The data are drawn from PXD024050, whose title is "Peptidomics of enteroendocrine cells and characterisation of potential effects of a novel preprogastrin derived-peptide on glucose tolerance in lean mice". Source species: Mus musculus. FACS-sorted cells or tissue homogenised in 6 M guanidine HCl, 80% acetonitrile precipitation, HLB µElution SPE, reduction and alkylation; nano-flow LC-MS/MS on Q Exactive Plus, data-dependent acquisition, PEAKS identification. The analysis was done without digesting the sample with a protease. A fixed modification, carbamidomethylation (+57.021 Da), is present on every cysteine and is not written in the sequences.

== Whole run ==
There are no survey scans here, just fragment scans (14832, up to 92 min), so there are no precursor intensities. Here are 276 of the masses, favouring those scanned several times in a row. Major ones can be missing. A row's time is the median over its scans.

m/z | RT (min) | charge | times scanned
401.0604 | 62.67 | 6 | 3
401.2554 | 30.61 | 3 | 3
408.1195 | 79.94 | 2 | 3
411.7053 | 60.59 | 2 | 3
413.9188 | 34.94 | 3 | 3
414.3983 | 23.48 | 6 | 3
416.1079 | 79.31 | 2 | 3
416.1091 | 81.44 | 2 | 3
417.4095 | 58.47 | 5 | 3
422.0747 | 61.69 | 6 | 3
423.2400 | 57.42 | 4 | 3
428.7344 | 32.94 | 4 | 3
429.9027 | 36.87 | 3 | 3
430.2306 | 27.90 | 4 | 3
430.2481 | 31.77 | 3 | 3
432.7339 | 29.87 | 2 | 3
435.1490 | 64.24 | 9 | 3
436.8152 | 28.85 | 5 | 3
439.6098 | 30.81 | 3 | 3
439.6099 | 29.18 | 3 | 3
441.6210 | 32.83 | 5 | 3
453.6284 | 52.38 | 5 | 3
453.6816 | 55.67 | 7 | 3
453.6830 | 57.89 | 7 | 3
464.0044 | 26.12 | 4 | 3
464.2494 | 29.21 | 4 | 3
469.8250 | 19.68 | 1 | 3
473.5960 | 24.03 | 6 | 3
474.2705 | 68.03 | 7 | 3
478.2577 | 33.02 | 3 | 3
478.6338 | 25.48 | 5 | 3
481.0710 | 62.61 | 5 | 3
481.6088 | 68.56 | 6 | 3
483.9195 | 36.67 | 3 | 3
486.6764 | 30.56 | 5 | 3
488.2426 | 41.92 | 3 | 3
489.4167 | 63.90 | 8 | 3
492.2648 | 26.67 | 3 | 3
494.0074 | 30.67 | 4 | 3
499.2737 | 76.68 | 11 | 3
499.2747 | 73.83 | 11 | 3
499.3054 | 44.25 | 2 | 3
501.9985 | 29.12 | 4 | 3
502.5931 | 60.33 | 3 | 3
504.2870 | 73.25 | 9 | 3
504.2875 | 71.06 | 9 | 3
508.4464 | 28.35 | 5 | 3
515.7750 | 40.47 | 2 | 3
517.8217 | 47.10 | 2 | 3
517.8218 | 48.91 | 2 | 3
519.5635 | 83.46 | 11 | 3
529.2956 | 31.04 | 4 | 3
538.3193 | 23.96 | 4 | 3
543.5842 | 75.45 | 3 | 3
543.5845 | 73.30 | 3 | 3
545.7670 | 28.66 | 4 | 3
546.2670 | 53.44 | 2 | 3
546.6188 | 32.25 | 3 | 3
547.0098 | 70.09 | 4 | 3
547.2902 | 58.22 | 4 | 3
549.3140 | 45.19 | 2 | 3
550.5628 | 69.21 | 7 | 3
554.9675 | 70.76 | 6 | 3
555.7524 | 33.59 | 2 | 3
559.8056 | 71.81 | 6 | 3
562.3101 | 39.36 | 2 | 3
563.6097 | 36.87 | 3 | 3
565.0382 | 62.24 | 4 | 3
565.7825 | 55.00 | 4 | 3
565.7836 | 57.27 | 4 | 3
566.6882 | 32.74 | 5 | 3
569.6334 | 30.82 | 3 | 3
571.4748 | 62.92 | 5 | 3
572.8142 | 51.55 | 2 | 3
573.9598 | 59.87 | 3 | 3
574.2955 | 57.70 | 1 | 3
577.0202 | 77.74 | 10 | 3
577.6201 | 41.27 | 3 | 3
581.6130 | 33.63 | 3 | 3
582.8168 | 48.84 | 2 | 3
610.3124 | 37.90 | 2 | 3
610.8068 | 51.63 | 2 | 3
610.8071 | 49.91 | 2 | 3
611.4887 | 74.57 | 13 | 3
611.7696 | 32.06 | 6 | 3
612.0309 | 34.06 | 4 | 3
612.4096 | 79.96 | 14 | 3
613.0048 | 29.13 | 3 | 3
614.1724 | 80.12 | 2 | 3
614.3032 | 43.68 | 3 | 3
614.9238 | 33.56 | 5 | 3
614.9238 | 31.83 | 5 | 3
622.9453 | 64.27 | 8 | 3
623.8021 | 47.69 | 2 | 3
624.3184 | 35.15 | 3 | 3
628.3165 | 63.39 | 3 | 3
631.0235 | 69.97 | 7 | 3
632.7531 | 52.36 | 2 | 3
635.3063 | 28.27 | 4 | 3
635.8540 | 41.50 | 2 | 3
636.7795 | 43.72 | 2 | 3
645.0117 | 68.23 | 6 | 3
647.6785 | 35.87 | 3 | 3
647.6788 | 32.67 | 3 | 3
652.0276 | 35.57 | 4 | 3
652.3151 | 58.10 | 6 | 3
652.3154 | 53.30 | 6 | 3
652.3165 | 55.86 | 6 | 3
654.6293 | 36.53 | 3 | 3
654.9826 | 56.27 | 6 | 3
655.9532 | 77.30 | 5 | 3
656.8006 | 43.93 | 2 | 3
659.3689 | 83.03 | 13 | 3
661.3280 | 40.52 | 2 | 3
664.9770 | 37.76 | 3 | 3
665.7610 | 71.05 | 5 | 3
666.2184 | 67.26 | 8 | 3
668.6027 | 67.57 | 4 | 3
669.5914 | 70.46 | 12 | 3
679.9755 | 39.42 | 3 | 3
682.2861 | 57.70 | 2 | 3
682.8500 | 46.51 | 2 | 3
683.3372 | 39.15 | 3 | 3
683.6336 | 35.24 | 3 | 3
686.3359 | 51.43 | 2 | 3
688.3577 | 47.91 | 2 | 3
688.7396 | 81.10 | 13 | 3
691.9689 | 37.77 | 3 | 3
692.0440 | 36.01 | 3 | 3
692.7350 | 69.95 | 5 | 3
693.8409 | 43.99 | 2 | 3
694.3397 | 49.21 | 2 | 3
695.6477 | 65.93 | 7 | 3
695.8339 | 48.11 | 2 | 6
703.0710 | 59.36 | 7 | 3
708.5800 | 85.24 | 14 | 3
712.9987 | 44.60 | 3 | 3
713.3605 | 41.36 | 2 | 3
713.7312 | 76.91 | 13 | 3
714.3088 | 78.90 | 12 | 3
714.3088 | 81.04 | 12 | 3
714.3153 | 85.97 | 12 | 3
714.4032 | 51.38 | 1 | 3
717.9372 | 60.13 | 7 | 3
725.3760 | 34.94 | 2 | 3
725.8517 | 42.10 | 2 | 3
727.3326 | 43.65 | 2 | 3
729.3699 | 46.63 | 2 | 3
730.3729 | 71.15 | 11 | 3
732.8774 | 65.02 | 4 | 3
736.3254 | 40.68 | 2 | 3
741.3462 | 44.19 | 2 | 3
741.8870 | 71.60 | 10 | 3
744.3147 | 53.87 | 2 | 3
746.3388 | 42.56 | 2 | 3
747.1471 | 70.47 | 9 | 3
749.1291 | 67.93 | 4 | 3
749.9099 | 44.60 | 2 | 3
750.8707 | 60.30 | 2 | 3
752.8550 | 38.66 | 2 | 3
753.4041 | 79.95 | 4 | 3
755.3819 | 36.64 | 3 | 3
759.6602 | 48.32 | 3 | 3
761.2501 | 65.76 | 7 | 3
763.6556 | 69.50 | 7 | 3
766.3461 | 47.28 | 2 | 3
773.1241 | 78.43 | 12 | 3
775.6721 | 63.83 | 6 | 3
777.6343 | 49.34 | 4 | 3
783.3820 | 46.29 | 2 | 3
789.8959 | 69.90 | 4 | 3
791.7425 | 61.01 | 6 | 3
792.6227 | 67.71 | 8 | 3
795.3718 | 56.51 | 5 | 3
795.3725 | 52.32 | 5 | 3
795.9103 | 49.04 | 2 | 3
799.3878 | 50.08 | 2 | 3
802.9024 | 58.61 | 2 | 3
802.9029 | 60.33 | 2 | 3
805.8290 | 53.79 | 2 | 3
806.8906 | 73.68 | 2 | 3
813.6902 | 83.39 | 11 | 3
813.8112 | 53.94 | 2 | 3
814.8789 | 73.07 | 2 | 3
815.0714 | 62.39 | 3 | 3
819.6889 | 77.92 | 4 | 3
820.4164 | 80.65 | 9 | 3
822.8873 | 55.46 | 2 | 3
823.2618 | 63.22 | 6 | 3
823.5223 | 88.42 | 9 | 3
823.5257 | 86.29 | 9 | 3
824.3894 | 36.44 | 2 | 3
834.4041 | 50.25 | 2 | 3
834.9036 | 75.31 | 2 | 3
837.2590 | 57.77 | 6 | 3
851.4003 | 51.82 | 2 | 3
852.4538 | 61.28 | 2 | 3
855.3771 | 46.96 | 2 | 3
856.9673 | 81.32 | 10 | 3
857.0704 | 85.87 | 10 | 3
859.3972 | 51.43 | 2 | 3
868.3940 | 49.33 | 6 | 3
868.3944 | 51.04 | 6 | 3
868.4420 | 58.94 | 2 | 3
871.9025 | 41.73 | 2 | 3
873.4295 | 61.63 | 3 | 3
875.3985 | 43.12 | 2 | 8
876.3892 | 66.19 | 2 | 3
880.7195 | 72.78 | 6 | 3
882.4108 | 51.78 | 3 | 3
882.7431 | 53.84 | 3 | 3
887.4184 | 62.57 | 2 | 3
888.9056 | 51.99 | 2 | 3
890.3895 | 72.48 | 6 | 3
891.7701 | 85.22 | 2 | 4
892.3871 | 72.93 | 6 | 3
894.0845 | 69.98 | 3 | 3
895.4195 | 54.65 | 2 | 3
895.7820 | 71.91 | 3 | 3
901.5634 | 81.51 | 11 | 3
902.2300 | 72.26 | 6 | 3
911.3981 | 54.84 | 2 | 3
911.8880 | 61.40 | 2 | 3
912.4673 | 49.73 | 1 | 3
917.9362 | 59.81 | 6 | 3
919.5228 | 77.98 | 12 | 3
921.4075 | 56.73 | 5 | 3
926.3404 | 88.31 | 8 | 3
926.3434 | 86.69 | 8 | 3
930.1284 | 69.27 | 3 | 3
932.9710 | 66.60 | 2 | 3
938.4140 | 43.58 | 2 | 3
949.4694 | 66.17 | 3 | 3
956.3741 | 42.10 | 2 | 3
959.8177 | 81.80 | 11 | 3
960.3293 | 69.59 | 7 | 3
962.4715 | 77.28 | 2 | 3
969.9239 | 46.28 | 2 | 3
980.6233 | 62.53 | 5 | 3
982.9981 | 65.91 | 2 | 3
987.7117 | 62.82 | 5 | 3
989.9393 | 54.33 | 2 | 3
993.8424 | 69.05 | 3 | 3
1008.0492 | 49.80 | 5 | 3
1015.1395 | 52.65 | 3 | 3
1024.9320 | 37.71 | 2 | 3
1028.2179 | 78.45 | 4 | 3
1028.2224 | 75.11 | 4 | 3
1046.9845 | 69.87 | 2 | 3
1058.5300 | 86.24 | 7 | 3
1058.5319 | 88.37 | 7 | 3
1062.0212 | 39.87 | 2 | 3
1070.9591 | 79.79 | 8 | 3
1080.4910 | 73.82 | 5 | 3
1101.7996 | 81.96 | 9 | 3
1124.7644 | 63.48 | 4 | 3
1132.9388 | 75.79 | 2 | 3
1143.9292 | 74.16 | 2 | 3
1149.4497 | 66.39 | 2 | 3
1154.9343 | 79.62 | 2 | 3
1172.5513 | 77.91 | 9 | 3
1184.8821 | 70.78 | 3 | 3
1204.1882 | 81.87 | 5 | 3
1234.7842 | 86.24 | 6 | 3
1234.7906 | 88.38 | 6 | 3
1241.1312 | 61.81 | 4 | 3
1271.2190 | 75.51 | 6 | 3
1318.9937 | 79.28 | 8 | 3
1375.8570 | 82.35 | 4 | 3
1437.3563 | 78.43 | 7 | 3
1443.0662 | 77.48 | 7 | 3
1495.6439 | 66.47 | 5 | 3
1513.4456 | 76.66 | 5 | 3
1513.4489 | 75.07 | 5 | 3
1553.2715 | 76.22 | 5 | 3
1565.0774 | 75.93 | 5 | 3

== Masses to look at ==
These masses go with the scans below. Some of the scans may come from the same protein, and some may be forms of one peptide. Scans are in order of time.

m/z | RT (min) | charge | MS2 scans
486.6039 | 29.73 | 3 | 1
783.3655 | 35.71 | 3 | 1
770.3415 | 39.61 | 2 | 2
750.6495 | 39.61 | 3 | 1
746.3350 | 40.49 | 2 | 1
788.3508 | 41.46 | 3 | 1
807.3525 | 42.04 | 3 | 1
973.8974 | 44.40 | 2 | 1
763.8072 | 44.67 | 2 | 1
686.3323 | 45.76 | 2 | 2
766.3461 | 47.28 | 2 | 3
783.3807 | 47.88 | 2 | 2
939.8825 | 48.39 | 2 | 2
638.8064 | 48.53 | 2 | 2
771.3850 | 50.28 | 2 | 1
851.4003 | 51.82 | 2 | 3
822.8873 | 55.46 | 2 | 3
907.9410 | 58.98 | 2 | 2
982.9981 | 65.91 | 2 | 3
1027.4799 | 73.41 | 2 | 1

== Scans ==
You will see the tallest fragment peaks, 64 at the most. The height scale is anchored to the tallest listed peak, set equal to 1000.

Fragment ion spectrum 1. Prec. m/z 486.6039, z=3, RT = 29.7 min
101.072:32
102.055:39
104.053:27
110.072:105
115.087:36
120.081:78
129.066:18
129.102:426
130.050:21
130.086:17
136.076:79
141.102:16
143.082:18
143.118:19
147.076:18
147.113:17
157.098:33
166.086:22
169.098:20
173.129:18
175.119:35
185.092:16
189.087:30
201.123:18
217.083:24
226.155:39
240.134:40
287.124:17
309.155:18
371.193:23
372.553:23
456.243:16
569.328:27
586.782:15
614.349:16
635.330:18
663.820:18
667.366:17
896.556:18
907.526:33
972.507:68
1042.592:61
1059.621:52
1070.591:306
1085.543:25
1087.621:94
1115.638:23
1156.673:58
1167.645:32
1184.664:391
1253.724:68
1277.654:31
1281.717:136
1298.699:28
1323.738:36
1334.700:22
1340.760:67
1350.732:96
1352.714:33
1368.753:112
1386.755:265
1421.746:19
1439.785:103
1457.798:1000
Fragment assignments: 371.193 = y4, 1115.638 = y9, 1386.755 = y12 +AAE, 143.082 = b2 +AA, 1087.621 = b9, 1184.664 = b10 +P, 1281.717 = b11 +P, 1368.753 = b12 +S, 1298.699 = y11-NH3, 907.526 = b8-NH3, 1070.591 = b9-NH3, 1167.645 = b10-NH3, 1350.732 = b12-H2O, 115.087 = a2, 1059.621 = a9, 1156.673 = a10, 1253.724 = a11, 1340.760 = a12, 1457.798 = precursor, 102.055 = E immonium, 136.076 = Y immonium
Sequence: AAAERRRLYPPSA (secure)
From: Creatine kinase U-type, mitochondrial (Ckmt1, P30275)

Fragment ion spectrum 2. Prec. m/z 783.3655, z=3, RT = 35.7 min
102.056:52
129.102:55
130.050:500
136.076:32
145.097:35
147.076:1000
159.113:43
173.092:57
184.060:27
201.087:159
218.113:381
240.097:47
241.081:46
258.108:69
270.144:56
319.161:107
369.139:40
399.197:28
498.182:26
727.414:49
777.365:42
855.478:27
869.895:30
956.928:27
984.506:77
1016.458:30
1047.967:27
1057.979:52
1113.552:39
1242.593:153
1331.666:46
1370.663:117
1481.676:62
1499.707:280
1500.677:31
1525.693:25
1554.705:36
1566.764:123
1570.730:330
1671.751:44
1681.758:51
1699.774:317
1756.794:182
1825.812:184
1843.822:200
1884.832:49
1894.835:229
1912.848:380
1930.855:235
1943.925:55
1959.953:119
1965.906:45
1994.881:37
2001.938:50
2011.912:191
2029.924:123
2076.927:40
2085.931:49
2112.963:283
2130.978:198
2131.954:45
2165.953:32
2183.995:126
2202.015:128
Fragment assignments: 147.076 = y1 +Q, 218.113 = y2 +A, 319.161 = y3 +T, 727.414 = b6, 984.506 = b8 +QE, 1113.552 = b9 +E, 1242.593 = b10 +E, 1370.663 = b11 +Q, 1499.707 = b12 +E, 1570.730 = b13 +A, 1699.774 = b14 +E, 1756.794 = b15 +G, 1843.822 = b16 +S, 1930.855 = b17 +S, 2029.924 = b18 +V, 2130.978 = b19 +T, 2202.015 = b20 +A, 130.050 = y1-NH3, 201.087 = y2-NH3, 1481.676 = b12-H2O, 1681.758 = b14-H2O, 869.895 = b15-H2O 2+, 1825.812 = b16-H2O, 1912.848 = b17-H2O, 956.928 = b17-H2O 2+, 2011.912 = b18-H2O, 2112.963 = b19-H2O, 2183.995 = b20-H2O, 2001.938 = a18, 777.365 = precursor-H2O 3+, 145.097 = int(TA-CO), 173.092 = int(TA), 240.097 = int(EQ-H2O), 258.108 = int(EQ), 102.056 = E immonium
Sequence: KARELEQEEEQEAEGSSVTAQ (secure)
From: Calcitonin gene-related peptide 1 (Calca, Q99JA0)

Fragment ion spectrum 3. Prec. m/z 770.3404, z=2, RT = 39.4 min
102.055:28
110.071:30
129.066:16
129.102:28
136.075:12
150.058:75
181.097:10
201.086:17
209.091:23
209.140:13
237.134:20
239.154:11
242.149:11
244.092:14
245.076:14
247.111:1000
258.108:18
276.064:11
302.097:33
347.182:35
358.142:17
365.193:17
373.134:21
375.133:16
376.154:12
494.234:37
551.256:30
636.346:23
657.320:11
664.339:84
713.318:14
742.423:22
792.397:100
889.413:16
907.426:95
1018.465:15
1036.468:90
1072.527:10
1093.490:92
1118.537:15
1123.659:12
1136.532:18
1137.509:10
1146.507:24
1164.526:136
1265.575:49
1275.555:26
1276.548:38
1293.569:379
Fragment assignments: 150.058 = y1 +M, 247.111 = y2 +P, 376.154 = y3 +E, 237.134 = b2 +HV, 365.193 = b3 +Q, 494.234 = b4 +E, 551.256 = b5 +G, 664.339 = b6 +L, 792.397 = b7 +Q, 907.426 = b8 +D, 1036.468 = b9 +E, 1093.490 = b10 +G, 1164.526 = b11 +A, 1293.569 = b12 +E, 358.142 = y3-H2O, 347.182 = b3-H2O, 889.413 = b8-H2O, 1018.465 = b9-H2O, 1146.507 = b11-H2O, 1275.555 = b12-H2O, 1276.548 = b12-NH3, 209.140 = a2, 636.346 = a6, 1136.532 = a11, 1265.575 = a12, 129.066 = int(GA), 201.086 = int(AE), 242.149 = int(LQ), 244.092 = int(QD), 245.076 = int(DE), 258.108 = int(QE), 302.097 = int(DEG), 373.134 = int(QDE), 102.055 = E immonium, 110.071 = H immonium
Sequence: HVQEGLQDEGAEPM (secure)
From: Ezrin (Ezr, P26040)

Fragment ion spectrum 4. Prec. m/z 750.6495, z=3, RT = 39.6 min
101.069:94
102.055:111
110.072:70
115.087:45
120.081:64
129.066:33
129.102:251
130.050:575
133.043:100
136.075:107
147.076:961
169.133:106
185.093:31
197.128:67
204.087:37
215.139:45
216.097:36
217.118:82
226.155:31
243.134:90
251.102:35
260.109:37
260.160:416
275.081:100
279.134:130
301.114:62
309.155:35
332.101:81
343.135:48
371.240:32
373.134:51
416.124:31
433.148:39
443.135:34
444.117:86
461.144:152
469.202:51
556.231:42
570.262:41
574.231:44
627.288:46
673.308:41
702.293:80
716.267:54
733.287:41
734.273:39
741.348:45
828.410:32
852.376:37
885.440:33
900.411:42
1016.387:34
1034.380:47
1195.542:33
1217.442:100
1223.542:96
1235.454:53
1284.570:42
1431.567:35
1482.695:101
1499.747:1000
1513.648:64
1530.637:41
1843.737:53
Fragment assignments: 147.076 = y1 +Q, 260.160 = y2 +L, 734.273 = b7, 1034.380 = b10 +QGD, 1235.454 = b13 +SGG, 1431.567 = b15 +PV, 1530.637 = b16 +V, 129.066 = y1-H2O, 130.050 = y1-NH3, 243.134 = y2-NH3, 702.293 = y6-H2O, 900.411 = y8-H2O, 469.202 = b5-H2O, 556.231 = b6-H2O, 716.267 = b7-H2O, 1217.442 = b13-H2O, 1843.737 = b19-H2O, 102.055 = a1, 216.097 = a3, 169.133 = int(PV-CO), 197.128 = int(PV), 275.081 = int(CN), 301.114 = int(QGD), 332.101 = int(CNG), 433.148 = int(SCQG), 461.144 = int(CQGD), 627.288 = int(PVVCNG), 101.069 = Q immonium, 133.043 = C(cam) immonium
Sequence: EGGKDSCQGDSGGPVVCNGELQ (probable)
From: Anionic trypsin-2 (Prss2, P07146)

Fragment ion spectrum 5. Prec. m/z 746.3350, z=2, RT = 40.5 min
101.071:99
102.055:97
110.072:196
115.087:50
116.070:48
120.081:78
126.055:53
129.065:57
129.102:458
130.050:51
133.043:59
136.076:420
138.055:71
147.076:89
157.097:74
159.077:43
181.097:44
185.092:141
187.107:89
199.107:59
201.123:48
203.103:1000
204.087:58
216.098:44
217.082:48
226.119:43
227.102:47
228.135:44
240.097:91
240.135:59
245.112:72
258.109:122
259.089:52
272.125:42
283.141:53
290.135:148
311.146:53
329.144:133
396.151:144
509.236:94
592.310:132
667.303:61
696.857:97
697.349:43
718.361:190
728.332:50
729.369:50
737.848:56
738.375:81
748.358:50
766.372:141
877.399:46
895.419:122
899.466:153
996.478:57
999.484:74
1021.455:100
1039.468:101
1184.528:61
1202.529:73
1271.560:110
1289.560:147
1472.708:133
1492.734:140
Fragment assignments: 203.103 = y2 +PS, 290.135 = y3 +S, 259.089 = b2 +EE, 396.151 = b3 +H, 509.236 = b4 +I, 667.303 = b6 +TG, 766.372 = b7 +V, 895.419 = b8 +E, 1039.468 = b10 +GS, 1202.529 = b11 +Y, 1289.560 = b12 +S, 185.092 = y2-H2O, 272.125 = y3-H2O, 748.358 = b7-H2O, 877.399 = b8-H2O, 1021.455 = b10-H2O, 1184.528 = b11-H2O, 1271.560 = b12-H2O, 102.055 = a1, 738.375 = a7, 129.102 = int(GV-CO), 157.097 = int(GV), 159.077 = int(TG), 110.072 = H immonium, 136.076 = Y immonium
Sequence: EEHITGVEGSYSPS (secure)
From: Demilune cell and parotid protein 3 (Dcpp3, L7N259)

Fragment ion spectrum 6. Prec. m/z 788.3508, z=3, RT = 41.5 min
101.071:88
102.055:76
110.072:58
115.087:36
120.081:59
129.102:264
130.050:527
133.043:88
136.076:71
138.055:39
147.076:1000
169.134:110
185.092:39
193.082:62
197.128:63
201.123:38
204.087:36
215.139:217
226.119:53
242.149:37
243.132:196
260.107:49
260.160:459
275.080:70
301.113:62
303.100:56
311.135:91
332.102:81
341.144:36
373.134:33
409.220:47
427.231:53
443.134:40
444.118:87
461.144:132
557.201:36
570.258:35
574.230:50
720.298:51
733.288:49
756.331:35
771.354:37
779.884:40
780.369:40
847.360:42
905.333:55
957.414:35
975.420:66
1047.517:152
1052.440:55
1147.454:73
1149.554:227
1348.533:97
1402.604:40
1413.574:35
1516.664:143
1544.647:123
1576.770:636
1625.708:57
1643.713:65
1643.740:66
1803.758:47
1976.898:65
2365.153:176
Compared with scan 4, the neutral mass is about 113.10 Da heavier. Recurring here: scan 4's y1 and y2. Moved by the same mass: scan 4's b7 to 847.360 (b8 here), b13 to 1348.533 (b14 here), b15 to 1544.647 (b16 here), b16 to 1643.740 (b17 here).
Fragment assignments: 147.076 = y1 +Q, 260.160 = y2 +L, 720.298 = y6, 1516.664 = y15, 243.132 = b2 +LE, 847.360 = b8, 975.420 = b9 +Q, 1147.454 = b11 +GD, 574.230 = b11 2+, 1348.533 = b14 +SGG, 1544.647 = b16 +PV, 1643.740 = b17 +V, 1803.758 = b18 +C, 1052.440 = b21 2+ +NGE, 130.050 = y1-NH3, 242.149 = y2-H2O, 957.414 = b9-H2O, 1625.708 = b17-H2O, 215.139 = a2, 169.134 = int(PV-CO), 197.128 = int(PV), 260.107 = int(VC), 275.080 = int(CN), 301.113 = int(QGD), 332.102 = int(CNG), 461.144 = int(CQGD), 101.071 = Q immonium, 102.055 = E immonium, 133.043 = C(cam) immonium
Sequence: LEGGKDSCQGDSGGPVVCNGELQ (probable)
From: Anionic trypsin-2 (Prss2, P07146)

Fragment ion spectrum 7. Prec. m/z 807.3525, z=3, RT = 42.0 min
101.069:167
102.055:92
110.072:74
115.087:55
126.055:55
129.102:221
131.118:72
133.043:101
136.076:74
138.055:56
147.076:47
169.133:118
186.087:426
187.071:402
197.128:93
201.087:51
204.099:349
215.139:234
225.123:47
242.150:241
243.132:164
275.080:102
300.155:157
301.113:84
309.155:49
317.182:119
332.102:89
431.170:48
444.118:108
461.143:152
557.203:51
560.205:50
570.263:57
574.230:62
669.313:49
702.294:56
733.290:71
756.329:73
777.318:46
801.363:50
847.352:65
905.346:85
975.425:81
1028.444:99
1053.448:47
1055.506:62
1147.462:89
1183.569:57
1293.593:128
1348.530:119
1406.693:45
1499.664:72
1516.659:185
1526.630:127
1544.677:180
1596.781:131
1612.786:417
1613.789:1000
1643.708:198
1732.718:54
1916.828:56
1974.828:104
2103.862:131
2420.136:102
Compared with scan 6, the neutral mass is about 57.01 Da heavier. Shared peaks include scan 6's b2, b8, b9, b11, b11 2+, b14, b16 and b17. Shifted by that mass: scan 6's y6 to 777.318 (y7 here).
Fragment assignments: 204.099 = y2 +QG, 317.182 = y3 +L, 777.318 = y7, 243.132 = b2 +LE, 300.155 = b3 +G, 847.352 = b8, 975.425 = b9 +Q, 1147.462 = b11 +GD, 574.230 = b11 2+, 1348.530 = b14 +SGG, 1544.677 = b16 +PV, 1643.708 = b17 +V, 1974.828 = b20 +CNG, 2103.862 = b21 +E, 186.087 = y2-H2O, 187.071 = y2-NH3, 225.123 = b2-H2O, 669.313 = b7-H2O, 1526.630 = b16-H2O, 215.139 = a2, 1516.659 = a16, 801.363 = precursor-H2O 3+, 301.113 = int(QGD), 332.102 = int(CNG), 431.170 = int(VCNG), 461.143 = int(CQGD), 102.055 = E immonium, 133.043 = C(cam) immonium
Sequence: LEGGKDSCQGDSGGPVVCNGELQG (probable)
From: Anionic trypsin-2 (Prss2, P07146)

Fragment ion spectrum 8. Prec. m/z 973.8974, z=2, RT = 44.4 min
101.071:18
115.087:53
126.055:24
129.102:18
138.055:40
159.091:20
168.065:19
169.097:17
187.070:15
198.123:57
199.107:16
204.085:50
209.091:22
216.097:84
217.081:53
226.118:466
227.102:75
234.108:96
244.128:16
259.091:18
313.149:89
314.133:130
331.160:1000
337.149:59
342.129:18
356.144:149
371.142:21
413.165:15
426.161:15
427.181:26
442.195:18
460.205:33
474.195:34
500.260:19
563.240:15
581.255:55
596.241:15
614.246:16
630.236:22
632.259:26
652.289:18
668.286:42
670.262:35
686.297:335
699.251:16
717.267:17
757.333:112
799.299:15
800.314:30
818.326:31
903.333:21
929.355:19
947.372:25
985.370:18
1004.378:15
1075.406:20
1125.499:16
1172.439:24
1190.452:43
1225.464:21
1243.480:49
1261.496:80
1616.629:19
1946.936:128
Fragment assignments: 234.108 = y2 +QS, 331.160 = y3 +P, 460.205 = y4 +E, 686.297 = y6 +PE, 757.333 = y7 +A, 474.195 = b4, 632.259 = b6 +SA, 818.326 = b8 +GE, 947.372 = b9 +E, 1004.378 = b10 +G, 1190.452 = b12 +GE, 1261.496 = b13 +A, 1616.629 = b16 +PEE, 216.097 = y2-H2O, 217.081 = y2-NH3, 313.149 = y3-H2O, 314.133 = y3-NH3, 442.195 = y4-H2O, 668.286 = y6-H2O, 614.246 = b6-H2O, 800.314 = b8-H2O, 929.355 = b9-H2O, 1172.439 = b12-H2O, 1243.480 = b13-H2O, 169.097 = int(AP), 187.070 = int(AD), 198.123 = int(PQ-CO), 199.107 = int(PE-CO), 209.091 = int(PE-H2O), 226.118 = int(PQ), 227.102 = int(PE), 259.091 = int(EE), 356.144 = int(PEE), 427.181 = int(EAPE), 581.255 = int(PEEPQ), 101.071 = Q immonium, 159.091 = W immonium
Sequence: WTADSAGEEGGEAPEEPQS (secure)
From: 14-3-3 protein sigma (Sfn, O70456)

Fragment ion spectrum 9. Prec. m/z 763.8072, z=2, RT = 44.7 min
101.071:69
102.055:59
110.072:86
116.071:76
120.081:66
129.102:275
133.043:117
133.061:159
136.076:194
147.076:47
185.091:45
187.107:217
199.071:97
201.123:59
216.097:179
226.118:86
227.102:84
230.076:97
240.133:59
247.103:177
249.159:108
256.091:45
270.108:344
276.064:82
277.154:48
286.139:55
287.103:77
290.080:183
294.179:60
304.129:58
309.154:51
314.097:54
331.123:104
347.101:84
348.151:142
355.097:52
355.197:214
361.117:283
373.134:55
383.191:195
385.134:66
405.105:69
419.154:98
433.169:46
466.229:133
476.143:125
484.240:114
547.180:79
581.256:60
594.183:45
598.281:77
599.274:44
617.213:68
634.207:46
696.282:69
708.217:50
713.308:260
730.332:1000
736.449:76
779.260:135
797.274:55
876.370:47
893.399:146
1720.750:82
Fragment assignments: 133.061 = y1 +N, 247.103 = y2 +N, 348.151 = y3 +T, 730.332 = y7, 893.399 = y8 +Y, 347.101 = b3 +ADC, 476.143 = b4 +E, 547.180 = b5 +A, 634.207 = b6 +S, 797.274 = b7 +Y, 230.076 = y2-NH3, 331.123 = y3-NH3, 713.308 = y7-NH3, 876.370 = y8-NH3, 779.260 = b7-H2O, 270.108 = int(PGD), 286.139 = int(GDI), 361.117 = int(CEA), 383.191 = int(PGDI), 405.105 = int(DCE), 433.169 = int(YPGD), 484.240 = int(PGDIT), 598.281 = int(PGDITN), 102.055 = E immonium, 133.043 = C(cam) immonium, 136.076 = Y immonium
Sequence: ADCEASYPGDITNN (secure)
From: Anionic trypsin-2 (Prss2, P07146)

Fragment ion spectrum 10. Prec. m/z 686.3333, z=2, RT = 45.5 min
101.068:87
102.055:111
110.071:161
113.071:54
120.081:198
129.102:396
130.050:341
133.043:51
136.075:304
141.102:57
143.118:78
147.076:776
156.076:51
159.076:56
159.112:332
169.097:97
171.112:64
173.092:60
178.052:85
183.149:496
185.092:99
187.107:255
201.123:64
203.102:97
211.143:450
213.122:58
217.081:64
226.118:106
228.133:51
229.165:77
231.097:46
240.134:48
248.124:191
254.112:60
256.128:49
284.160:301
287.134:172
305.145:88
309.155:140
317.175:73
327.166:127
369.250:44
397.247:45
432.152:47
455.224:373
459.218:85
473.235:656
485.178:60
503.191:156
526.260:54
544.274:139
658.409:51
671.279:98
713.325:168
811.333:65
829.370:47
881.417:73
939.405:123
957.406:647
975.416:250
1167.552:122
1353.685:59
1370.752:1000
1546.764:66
Fragment assignments: 147.076 = y1 +Q, 248.124 = y2 +T, 305.145 = y3 +G, 473.235 = y5 +PA, 544.274 = y6 +A, 975.416 = y10, 187.107 = b2 +SV, 284.160 = b3 +P, 397.247 = b4 +L, 130.050 = y1-NH3, 231.097 = y2-NH3, 287.134 = y3-H2O, 455.224 = y5-H2O, 526.260 = y6-H2O, 957.406 = y10-H2O, 1167.552 = y12-H2O, 169.097 = b2-H2O, 881.417 = b9-H2O, 159.112 = a2, 369.250 = a4, 159.076 = int(GT), 183.149 = int(PL-CO), 185.092 = int(PS), 211.143 = int(PL), 226.118 = int(PAG), 240.134 = int(APA), 327.166 = int(PAGT), 432.152 = int(PSSC), 503.191 = int(PSSCA), 133.043 = C(cam) immonium
Sequence: SVPLPSSCAPAGTQ (secure)
From: Anionic trypsin-2 (Prss2, P07146)

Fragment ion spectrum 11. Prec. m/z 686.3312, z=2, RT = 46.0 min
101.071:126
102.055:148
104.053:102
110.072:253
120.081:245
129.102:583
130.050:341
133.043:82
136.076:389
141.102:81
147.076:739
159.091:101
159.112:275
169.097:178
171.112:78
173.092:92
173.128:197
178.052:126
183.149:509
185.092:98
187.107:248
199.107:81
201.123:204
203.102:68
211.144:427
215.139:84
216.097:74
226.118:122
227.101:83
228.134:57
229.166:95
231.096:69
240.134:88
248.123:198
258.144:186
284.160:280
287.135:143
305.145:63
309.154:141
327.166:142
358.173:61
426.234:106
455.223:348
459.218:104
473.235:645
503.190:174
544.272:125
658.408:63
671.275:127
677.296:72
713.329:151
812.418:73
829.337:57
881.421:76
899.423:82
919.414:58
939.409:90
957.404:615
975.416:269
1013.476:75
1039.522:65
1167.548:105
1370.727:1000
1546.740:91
Same precursor as scan 10. The peaks in common include that scan's b2, b3, y1, y2, y3, y5, y6 and y10.
Fragment assignments: 147.076 = y1 +Q, 248.123 = y2 +T, 305.145 = y3 +G, 473.235 = y5 +PA, 544.272 = y6 +A, 975.416 = y10, 187.107 = b2 +SV, 284.160 = b3 +P, 899.423 = b9, 130.050 = y1-NH3, 231.096 = y2-NH3, 287.135 = y3-H2O, 358.173 = y4-H2O, 455.223 = y5-H2O, 957.404 = y10-H2O, 1167.548 = y12-H2O, 169.097 = b2-H2O, 881.421 = b9-H2O, 159.112 = a2, 226.118 = int(PAG), 240.134 = int(APA), 327.166 = int(PAGT), 503.190 = int(PSSCA), 101.071 = Q immonium, 133.043 = C(cam) immonium
Sequence: SVPLPSSCAPAGTQ (secure)
From: Anionic trypsin-2 (Prss2, P07146)

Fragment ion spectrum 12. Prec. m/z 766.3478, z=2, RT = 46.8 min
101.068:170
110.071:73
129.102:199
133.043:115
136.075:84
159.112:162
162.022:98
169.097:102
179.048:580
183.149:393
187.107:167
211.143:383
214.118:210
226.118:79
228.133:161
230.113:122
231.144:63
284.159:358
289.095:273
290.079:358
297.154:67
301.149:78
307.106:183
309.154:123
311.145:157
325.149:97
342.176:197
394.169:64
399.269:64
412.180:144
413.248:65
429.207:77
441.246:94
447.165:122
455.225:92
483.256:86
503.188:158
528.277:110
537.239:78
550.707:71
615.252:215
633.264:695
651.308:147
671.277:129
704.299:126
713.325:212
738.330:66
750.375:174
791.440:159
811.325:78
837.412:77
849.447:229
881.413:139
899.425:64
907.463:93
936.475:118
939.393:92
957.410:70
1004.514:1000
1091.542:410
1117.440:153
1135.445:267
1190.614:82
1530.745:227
Compared with scan 10, this peptide measures about 160.03 Da heavier. Shared peaks include that scan's b2 and b3. Shifted by that mass: that scan's y1 to 307.106 (y2 here), y5 to 633.264 (y6 here), y6 to 704.299 (y7 here), y10 to 1135.445 (y11 here).
Fragment assignments: 179.048 = y1 +C, 307.106 = y2 +Q, 633.264 = y6, 704.299 = y7 +A, 1135.445 = y11, 187.107 = b2 +SV, 284.159 = b3 +P, 899.425 = b9, 289.095 = y2-H2O, 290.079 = y2-NH3, 447.165 = y4-H2O, 615.252 = y6-H2O, 1117.440 = y11-H2O, 169.097 = b2-H2O, 881.413 = b9-H2O, 159.112 = a2, 226.118 = int(PAG), 230.113 = int(AGT), 297.154 = int(APAG), 455.225 = int(PAGTQ), 503.188 = int(PSSCA), 133.043 = C(cam) immonium
Sequence: SVPLPSSCAPAGTQC (secure)
From: Anionic trypsin-2 (Prss2, P07146)
Another precursor seems to contribute: GGVQVSPPNENVVVH/2 at m/z 766.40, with 214.118 = b3, 342.176 = b4, 441.246 = b5, 528.277 = b6, 907.463 = y8, 1004.514 = y9, 1091.542 = y10, 1190.614 = y11

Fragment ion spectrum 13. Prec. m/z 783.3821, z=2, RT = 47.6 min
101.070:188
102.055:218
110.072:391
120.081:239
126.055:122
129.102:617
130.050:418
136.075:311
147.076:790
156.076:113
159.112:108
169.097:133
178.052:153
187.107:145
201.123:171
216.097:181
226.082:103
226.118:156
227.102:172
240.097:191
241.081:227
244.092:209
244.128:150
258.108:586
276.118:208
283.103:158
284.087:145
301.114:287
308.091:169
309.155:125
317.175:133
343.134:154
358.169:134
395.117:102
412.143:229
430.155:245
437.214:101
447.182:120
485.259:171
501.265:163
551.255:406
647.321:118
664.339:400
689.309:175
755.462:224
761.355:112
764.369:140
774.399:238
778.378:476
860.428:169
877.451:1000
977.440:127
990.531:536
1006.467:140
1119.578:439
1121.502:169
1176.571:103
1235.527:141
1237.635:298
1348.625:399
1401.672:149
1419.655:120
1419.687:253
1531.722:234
Fragment assignments: 147.076 = y1 +Q, 276.118 = y2 +E, 447.182 = y4 +GN, 689.309 = y6 +LE, 437.214 = b4, 551.255 = b5 +N, 664.339 = b6 +I, 778.378 = b7 +N, 877.451 = b8 +V, 990.531 = b9 +L, 1119.578 = b10 +E, 1419.687 = b13 +GNE, 130.050 = y1-NH3, 258.108 = y2-H2O, 430.155 = y4-NH3, 761.355 = b7-NH3, 860.428 = b8-NH3, 1401.672 = b13-H2O, 216.097 = int(NE-CO), 226.082 = int(NE-H2O), 244.092 = int(NE), 283.103 = int(EGN-H2O), 301.114 = int(EGN), 101.070 = Q immonium, 102.055 = E immonium, 110.072 = H immonium
Sequence: LGEHNINVLEGNEQ (secure)
From: Anionic trypsin-2 (Prss2, P07146) (or a close relative)

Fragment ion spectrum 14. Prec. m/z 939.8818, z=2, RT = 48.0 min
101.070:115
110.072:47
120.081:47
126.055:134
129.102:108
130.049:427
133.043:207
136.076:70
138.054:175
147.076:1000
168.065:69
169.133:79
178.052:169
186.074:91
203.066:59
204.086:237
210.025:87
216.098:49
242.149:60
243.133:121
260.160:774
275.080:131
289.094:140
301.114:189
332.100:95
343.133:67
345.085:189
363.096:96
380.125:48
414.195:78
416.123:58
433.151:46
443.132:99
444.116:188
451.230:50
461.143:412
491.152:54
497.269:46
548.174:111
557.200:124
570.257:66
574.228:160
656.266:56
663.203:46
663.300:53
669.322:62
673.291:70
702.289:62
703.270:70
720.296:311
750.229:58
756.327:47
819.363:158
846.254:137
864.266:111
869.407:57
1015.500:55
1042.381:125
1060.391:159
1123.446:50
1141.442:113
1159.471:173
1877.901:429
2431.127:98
Compared with scan 4, the neutral mass is about 371.18 Da lighter. Shared peaks include scan 4's y1 and y2. Shifted by that mass: scan 4's b7 to 363.096 (b3 here), b10 to 663.203 (b6 here), b13 to 864.266 (b9 here), b15 to 1060.391 (b11 here), b16 to 1159.471 (b12 here).
Fragment assignments: 147.076 = y1 +Q, 260.160 = y2 +L, 720.296 = y6, 819.363 = y7 +V, 1015.500 = y9 +PV, 203.066 = b2 +DS, 363.096 = b3 +C, 491.152 = b4 +Q, 548.174 = b5 +G, 663.203 = b6 +D, 750.229 = b7 +S, 864.266 = b9 +GG, 1060.391 = b11 +PV, 1159.471 = b12 +V, 130.049 = y1-NH3, 242.149 = y2-H2O, 243.133 = y2-NH3, 702.289 = y6-H2O, 703.270 = y6-NH3, 345.085 = b3-H2O, 846.254 = b9-H2O, 1042.381 = b11-H2O, 1141.442 = b12-H2O, 275.080 = int(CN), 289.094 = int(CQ), 301.114 = int(QGD), 332.100 = int(CNG), 414.195 = int(NGEL), 433.151 = int(SCQG), 461.143 = int(CQGD), 101.070 = Q immonium, 133.043 = C(cam) immonium
Sequence: DSCQGDSGGPVVCNGELQ (secure)
From: Anionic trypsin-2 (Prss2, P07146)

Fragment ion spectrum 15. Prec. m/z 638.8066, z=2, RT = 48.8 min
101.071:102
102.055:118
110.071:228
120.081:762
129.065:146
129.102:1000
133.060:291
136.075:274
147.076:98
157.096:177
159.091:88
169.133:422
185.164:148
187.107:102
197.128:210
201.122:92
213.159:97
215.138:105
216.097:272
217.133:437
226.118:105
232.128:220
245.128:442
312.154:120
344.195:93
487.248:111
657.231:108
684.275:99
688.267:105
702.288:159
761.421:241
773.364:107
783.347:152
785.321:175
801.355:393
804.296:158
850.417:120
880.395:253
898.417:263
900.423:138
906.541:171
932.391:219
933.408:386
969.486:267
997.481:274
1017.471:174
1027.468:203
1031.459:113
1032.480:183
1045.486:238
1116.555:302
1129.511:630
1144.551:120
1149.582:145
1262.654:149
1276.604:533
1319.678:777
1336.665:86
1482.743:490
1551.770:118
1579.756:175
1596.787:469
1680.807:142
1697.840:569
Fragment assignments: 133.060 = y2 +GG, 232.128 = y3 +V, 933.408 = y9, 1032.480 = y10 +V, 245.128 = b2 +FP, 344.195 = b3 +V, 804.296 = b7, 932.391 = b8 +K, 1045.486 = b9 +I, 1144.551 = b10 +V, 801.355 = y8-NH3, 1027.468 = b9-H2O, 217.133 = a2, 1116.555 = a10, 1276.604 = precursor, 312.154 = int(PVD), 657.231 = int(PVDDDD), 120.081 = F immonium
Sequence: FPVDDDDKIVGG (secure)
From: Anionic trypsin-2 (Prss2, P07146) (or a close relative)

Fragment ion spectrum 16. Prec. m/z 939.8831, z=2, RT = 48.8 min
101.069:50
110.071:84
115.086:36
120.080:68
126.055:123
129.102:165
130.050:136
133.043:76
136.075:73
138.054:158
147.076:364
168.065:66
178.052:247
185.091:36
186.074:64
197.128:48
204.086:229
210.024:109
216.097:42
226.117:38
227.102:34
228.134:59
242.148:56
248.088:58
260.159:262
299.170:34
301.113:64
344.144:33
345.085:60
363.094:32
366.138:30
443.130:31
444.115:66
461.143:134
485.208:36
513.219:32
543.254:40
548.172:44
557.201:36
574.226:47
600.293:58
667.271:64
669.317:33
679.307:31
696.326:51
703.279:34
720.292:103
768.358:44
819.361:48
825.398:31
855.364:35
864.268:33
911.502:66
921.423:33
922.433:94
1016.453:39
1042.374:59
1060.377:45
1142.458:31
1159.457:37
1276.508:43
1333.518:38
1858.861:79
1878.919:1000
Same precursor as scan 14. The peaks in common include scan 14's b3, b5, b9, b12, y1, y2, y6 and y7.
Fragment assignments: 147.076 = y1 +Q, 260.159 = y2 +L, 720.292 = y6, 819.361 = y7 +V, 363.094 = b3 +DSC, 548.172 = b5 +QG, 864.268 = b9, 1159.457 = b12 +PVV, 130.050 = y1-NH3, 242.148 = y2-H2O, 345.085 = b3-H2O, 1042.374 = b11-H2O, 301.113 = int(QGD), 461.143 = int(CQGD), 101.069 = Q immonium, 133.043 = C(cam) immonium
Sequence: DSCQGDSGGPVVCNGELQ (probable)
From: Anionic trypsin-2 (Prss2, P07146)

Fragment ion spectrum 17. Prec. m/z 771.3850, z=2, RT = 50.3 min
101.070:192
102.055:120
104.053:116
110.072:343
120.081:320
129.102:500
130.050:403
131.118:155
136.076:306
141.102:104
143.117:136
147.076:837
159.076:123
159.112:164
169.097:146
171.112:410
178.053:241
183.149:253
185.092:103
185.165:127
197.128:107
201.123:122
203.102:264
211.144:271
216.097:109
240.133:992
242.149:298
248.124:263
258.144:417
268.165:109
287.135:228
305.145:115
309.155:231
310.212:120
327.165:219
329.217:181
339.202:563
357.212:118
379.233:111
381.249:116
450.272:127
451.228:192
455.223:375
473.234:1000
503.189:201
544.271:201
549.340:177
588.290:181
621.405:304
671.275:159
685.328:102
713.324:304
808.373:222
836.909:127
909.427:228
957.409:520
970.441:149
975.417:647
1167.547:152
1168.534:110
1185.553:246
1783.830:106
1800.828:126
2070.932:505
Against scan 10, the neutral mass is about 170.10 Da heavier. Shared peaks include scan 10's y1, y2, y3, y5, y6 and y10. Moved by the same mass: that scan's b2 to 357.212 (b4 here).
Fragment assignments: 147.076 = y1 +Q, 248.124 = y2 +T, 305.145 = y3 +G, 473.234 = y5 +PA, 544.271 = y6 +A, 975.417 = y10, 1185.553 = y12 +PL, 171.112 = b2 +VA, 258.144 = b3 +S, 357.212 = b4 +V, 130.050 = y1-NH3, 287.135 = y3-H2O, 455.223 = y5-H2O, 957.409 = y10-H2O, 1167.547 = y12-H2O, 1168.534 = y12-NH3, 240.133 = b3-H2O, 339.202 = b4-H2O, 549.340 = b6-H2O, 143.117 = a2, 329.217 = a4, 141.102 = int(AP-CO), 159.076 = int(AS), 169.097 = int(AP), 183.149 = int(PL-CO), 185.092 = int(PS), 197.128 = int(VP), 211.144 = int(PL), 310.212 = int(VPL), 327.165 = int(PAGT), 503.189 = int(PSSCA), 101.070 = Q immonium
Sequence: VASVPLPSSCAPAGTQ (secure)
From: Anionic trypsin-2 (Prss2, P07146)

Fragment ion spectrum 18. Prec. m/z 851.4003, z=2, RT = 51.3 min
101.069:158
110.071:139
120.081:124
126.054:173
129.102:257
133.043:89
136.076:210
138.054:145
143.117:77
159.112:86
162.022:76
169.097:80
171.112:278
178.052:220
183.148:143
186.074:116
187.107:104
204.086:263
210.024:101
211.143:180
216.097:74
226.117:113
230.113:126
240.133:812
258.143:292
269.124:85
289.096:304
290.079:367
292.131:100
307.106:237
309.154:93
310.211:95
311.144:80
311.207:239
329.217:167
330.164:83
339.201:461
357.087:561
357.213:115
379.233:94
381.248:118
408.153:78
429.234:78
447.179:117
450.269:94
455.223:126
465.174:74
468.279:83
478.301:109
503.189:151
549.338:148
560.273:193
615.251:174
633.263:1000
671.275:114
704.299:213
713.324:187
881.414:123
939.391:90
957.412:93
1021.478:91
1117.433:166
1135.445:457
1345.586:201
Relative to scan 17, this peptide measures about 160.03 Da heavier. Shared peaks include scan 17's b2, b3 and b4. Moved by the same mass: that scan's y1 to 307.106 (y2 here), y2 to 408.153 (y3 here), y3 to 465.174 (y4 here), y5 to 633.263 (y6 here), y6 to 704.299 (y7 here).
Fragment assignments: 307.106 = y2 +QC, 408.153 = y3 +T, 465.174 = y4 +G, 633.263 = y6 +PA, 704.299 = y7 +A, 1135.445 = y11, 1345.586 = y13 +PL, 171.112 = b2 +VA, 258.143 = b3 +S, 357.213 = b4 +V, 289.096 = y2-H2O, 290.079 = y2-NH3, 615.251 = y6-H2O, 1117.433 = y11-H2O, 240.133 = b3-H2O, 339.201 = b4-H2O, 549.338 = b6-H2O, 143.117 = a2, 329.217 = a4, 159.112 = int(SV-CO), 169.097 = int(AP), 183.148 = int(PL-CO), 187.107 = int(SV), 211.143 = int(PL), 226.117 = int(PAG), 230.113 = int(TQ), 310.211 = int(VPL), 455.223 = int(PAGTQ), 503.189 = int(PSSCA), 101.069 = Q immonium, 133.043 = C(cam) immonium
Sequence: VASVPLPSSCAPAGTQC (secure)
From: Anionic trypsin-2 (Prss2, P07146)

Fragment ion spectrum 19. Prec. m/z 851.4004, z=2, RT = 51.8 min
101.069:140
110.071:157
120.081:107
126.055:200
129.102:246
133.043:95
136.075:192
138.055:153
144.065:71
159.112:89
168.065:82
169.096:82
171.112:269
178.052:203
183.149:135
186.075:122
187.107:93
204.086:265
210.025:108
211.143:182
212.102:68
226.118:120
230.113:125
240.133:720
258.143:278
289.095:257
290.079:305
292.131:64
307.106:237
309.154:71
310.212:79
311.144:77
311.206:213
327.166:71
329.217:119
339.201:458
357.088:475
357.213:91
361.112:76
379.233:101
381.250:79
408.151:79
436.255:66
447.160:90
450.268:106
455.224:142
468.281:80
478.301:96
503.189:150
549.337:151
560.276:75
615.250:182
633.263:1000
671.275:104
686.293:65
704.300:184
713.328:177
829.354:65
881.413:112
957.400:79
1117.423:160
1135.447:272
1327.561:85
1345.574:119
Same precursor as scan 18. Recurring here: that scan's b3, b4, y2, y3, y6, y7, y11 and y13.
Fragment assignments: 307.106 = y2 +QC, 408.151 = y3 +T, 633.263 = y6 +PAG, 704.300 = y7 +A, 1135.447 = y11, 1345.574 = y13 +PL, 171.112 = b2 +VA, 258.143 = b3 +S, 357.213 = b4 +V, 289.095 = y2-H2O, 290.079 = y2-NH3, 447.160 = y4-H2O, 615.250 = y6-H2O, 686.293 = y7-H2O, 1327.561 = y13-H2O, 240.133 = b3-H2O, 339.201 = b4-H2O, 436.255 = b5-H2O, 549.337 = b6-H2O, 329.217 = a4, 159.112 = int(SV-CO), 169.096 = int(AP), 183.149 = int(PL-CO), 187.107 = int(SV), 211.143 = int(PL), 212.102 = int(TQ-H2O), 226.118 = int(PAG), 230.113 = int(TQ), 310.212 = int(VPL), 327.166 = int(PAGT), 455.224 = int(PAGTQ), 503.189 = int(PSSCA), 101.069 = Q immonium, 133.043 = C(cam) immonium
Sequence: VASVPLPSSCAPAGTQC (secure)
From: Anionic trypsin-2 (Prss2, P07146)

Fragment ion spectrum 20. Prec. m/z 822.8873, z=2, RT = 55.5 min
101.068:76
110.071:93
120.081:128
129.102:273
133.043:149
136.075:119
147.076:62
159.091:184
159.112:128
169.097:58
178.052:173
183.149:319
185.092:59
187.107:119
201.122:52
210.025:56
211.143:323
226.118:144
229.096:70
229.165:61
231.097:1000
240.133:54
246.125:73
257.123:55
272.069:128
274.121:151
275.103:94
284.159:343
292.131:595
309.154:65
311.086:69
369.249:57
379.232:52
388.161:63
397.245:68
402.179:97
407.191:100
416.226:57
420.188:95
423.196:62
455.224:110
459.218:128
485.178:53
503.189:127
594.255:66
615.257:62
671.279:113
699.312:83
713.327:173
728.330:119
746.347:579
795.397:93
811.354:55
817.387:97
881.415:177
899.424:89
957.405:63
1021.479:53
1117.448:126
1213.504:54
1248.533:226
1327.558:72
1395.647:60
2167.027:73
Relative to scan 12, the neutral mass is about 113.08 Da heavier. Shared peaks include scan 12's b2, b3 and b9. Shifted by that mass: that scan's y1 to 292.131 (y2 here), y2 to 420.188 (y3 here), y6 to 746.347 (y7 here), y7 to 817.387 (y8 here), y11 to 1248.533 (y12 here).
Fragment assignments: 292.131 = y2 +CL, 420.188 = y3 +Q, 746.347 = y7, 817.387 = y8 +A, 1248.533 = y12, 187.107 = b2 +SV, 284.159 = b3 +P, 397.245 = b4 +L, 899.424 = b9, 274.121 = y2-H2O, 402.179 = y3-H2O, 728.330 = y7-H2O, 169.097 = b2-H2O, 379.232 = b4-H2O, 881.415 = b9-H2O, 159.112 = a2, 369.249 = a4, 226.118 = int(PAG), 240.133 = int(APA), 455.224 = int(PAGTQ), 503.189 = int(PSSCA), 615.257 = int(PAGTQC), 133.043 = C(cam) immonium
Sequence: SVPLPSSCAPAGTQCL (probable)
From: Anionic trypsin-2 (Prss2, P07146)

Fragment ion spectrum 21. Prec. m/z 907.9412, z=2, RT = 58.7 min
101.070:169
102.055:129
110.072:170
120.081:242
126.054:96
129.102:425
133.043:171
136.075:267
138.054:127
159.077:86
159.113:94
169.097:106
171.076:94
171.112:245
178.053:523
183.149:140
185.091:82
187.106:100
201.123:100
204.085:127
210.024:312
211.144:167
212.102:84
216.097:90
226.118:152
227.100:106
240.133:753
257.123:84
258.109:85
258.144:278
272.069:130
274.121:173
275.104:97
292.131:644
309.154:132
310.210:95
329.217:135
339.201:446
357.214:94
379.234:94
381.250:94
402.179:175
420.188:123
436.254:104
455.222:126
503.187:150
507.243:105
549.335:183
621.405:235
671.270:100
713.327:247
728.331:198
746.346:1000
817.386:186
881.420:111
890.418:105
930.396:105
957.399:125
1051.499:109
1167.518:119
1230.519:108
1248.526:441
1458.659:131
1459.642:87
Against scan 19, the neutral mass is about 113.08 Da heavier. Recurring here: scan 19's b2, b3 and b4. Moved by the same mass: scan 19's y2 to 420.188 (y3 here), y6 to 746.346 (y7 here), y7 to 817.386 (y8 here), y11 to 1248.526 (y12 here), y13 to 1458.659 (y14 here).
Fragment assignments: 292.131 = y2 +CL, 420.188 = y3 +Q, 746.346 = y7, 817.386 = y8 +A, 1248.526 = y12, 1458.659 = y14 +PL, 171.112 = b2 +VA, 258.144 = b3 +S, 357.214 = b4 +V, 274.121 = y2-H2O, 402.179 = y3-H2O, 728.331 = y7-H2O, 1230.519 = y12-H2O, 240.133 = b3-H2O, 339.201 = b4-H2O, 436.254 = b5-H2O, 549.335 = b6-H2O, 329.217 = a4, 159.077 = int(AS), 159.113 = int(SV-CO), 169.097 = int(AP), 183.149 = int(PL-CO), 185.091 = int(PS), 187.106 = int(SV), 211.144 = int(PL), 226.118 = int(PAG), 310.210 = int(VPL), 455.222 = int(PAGTQ), 503.187 = int(PSSCA), 101.070 = Q immonium, 133.043 = C(cam) immonium
Sequence: VASVPLPSSCAPAGTQCL (probable)
From: Anionic trypsin-2 (Prss2, P07146)

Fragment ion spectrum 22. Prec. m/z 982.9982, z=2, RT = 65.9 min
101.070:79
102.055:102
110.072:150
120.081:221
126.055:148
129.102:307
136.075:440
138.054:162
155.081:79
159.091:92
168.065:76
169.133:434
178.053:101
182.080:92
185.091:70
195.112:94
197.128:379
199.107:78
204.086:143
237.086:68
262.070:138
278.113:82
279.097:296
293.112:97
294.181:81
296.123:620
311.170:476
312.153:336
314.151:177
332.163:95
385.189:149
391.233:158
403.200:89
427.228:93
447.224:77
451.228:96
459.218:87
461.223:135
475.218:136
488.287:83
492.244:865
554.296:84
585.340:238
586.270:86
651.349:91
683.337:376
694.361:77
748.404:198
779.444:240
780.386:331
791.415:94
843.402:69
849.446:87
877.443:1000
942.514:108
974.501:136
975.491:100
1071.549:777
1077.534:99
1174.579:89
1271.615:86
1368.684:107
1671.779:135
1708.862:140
Fragment assignments: 182.080 = y1 +Y, 296.123 = y2 +N, 492.244 = y4 +PV, 1077.534 = y9, 1174.579 = y10 +P, 1271.615 = y11 +P, 1368.684 = y12 +P, 332.163 = b3 +VMT, 403.200 = b4 +A, 694.361 = b7 +PPP, 791.415 = b8 +P, 278.113 = y2-H2O, 279.097 = y2-NH3, 475.218 = y4-NH3, 314.151 = b3-H2O, 385.189 = b4-H2O, 294.181 = int(PPV), 311.170 = int(PVN), 391.233 = int(PPPV), 488.287 = int(PPPPV), 554.296 = int(PPPVY), 585.340 = int(PPPPPV), 651.349 = int(PPPPVY), 683.337 = int(PPPVYE), 102.055 = E immonium, 136.075 = Y immonium
Sequence: VMTAPPPPPPPVYEPVNY (secure)
From: Ezrin (Ezr, P26040)

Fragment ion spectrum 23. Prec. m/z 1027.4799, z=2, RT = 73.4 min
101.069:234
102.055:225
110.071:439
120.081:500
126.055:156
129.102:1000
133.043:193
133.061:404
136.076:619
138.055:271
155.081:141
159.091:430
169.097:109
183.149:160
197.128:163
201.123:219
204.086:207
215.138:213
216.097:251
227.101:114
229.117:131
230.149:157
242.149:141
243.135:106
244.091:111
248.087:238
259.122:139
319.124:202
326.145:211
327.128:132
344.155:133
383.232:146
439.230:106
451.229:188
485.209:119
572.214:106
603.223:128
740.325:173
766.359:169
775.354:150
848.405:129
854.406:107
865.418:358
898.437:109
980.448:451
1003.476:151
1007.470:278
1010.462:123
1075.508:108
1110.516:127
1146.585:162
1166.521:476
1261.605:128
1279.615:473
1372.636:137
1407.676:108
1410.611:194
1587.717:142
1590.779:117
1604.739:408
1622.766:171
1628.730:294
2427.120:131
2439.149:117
Fragment assignments: 133.061 = y1 +N, 248.087 = y2 +D, 319.124 = y3 +A, 775.354 = y7, 230.149 = b2 +TK, 766.359 = b6, 865.418 = b7 +V, 980.448 = b8 +D, 1166.521 = b9 +W, 1279.615 = b10 +I, 1407.676 = b11 +Q, 1622.766 = b13 +NT, 848.405 = b7-NH3, 1261.605 = b10-H2O, 1604.739 = b13-H2O, 326.145 = int(QNT-H2O), 344.155 = int(QNT), 133.043 = C(cam) immonium, 136.076 = Y immonium, 159.091 = W immonium
Sequence: TKVCNYVDWIQNTIADN (probable)
From: Anionic trypsin-2 (Prss2, P07146)

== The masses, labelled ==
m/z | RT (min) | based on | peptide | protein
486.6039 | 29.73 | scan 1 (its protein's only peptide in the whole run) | AAAERRRLYPPSA | Ckmt1 (rests on one peptide)
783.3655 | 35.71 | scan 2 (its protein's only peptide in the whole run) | KARELEQEEEQEAEGSSVTAQ | Calca (rests on one peptide)
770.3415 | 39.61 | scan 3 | HVQEGLQDEGAEPM | Ezr
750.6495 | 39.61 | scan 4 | EGGKDSCQGDSGGPVVCNGELQ | Prss2
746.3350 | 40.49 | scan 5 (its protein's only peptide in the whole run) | EEHITGVEGSYSPS | Dcpp3 (rests on one peptide)
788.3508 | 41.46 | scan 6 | LEGGKDSCQGDSGGPVVCNGELQ | Prss2
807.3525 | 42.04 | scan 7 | LEGGKDSCQGDSGGPVVCNGELQG | Prss2
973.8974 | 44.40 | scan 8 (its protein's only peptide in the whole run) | WTADSAGEEGGEAPEEPQS | Sfn (rests on one peptide)
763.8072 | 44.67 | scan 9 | ADCEASYPGDITNN | Prss2
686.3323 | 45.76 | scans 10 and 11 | SVPLPSSCAPAGTQ | Prss2
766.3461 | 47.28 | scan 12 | SVPLPSSCAPAGTQC | Prss2
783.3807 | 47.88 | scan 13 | LGEHNINVLEGNEQ | Prss2 (or a close relative)
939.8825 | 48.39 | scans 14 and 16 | DSCQGDSGGPVVCNGELQ | Prss2
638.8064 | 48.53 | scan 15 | FPVDDDDKIVGG | Prss2 (or a close relative)
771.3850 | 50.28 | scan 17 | VASVPLPSSCAPAGTQ | Prss2
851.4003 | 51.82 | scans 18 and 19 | VASVPLPSSCAPAGTQC | Prss2
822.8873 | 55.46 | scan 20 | SVPLPSSCAPAGTQCL | Prss2
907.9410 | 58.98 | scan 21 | VASVPLPSSCAPAGTQCL | Prss2
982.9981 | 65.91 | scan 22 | VMTAPPPPPPPVYEPVNY | Ezr
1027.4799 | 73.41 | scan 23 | TKVCNYVDWIQNTIADN | Prss2

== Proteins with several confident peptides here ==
- Scans 3 and 22: 2 peptides of Ezrin (Ezr, P26040). These scans cover residues 466-497 of its 586 residues.
- Scans 4, 6, 7, 9, 10, 11, 12, 13, 14, 15, 16, 17, 18, 19, 20, 21 and 23: 14 peptides of Anionic trypsin-2 (Prss2, P07146). These scans cover residues 16-27, 73-86, 123-140, 169-182, 189-212 and 230-246 of its 246 residues. 2 of the peptides could also come from a close relative.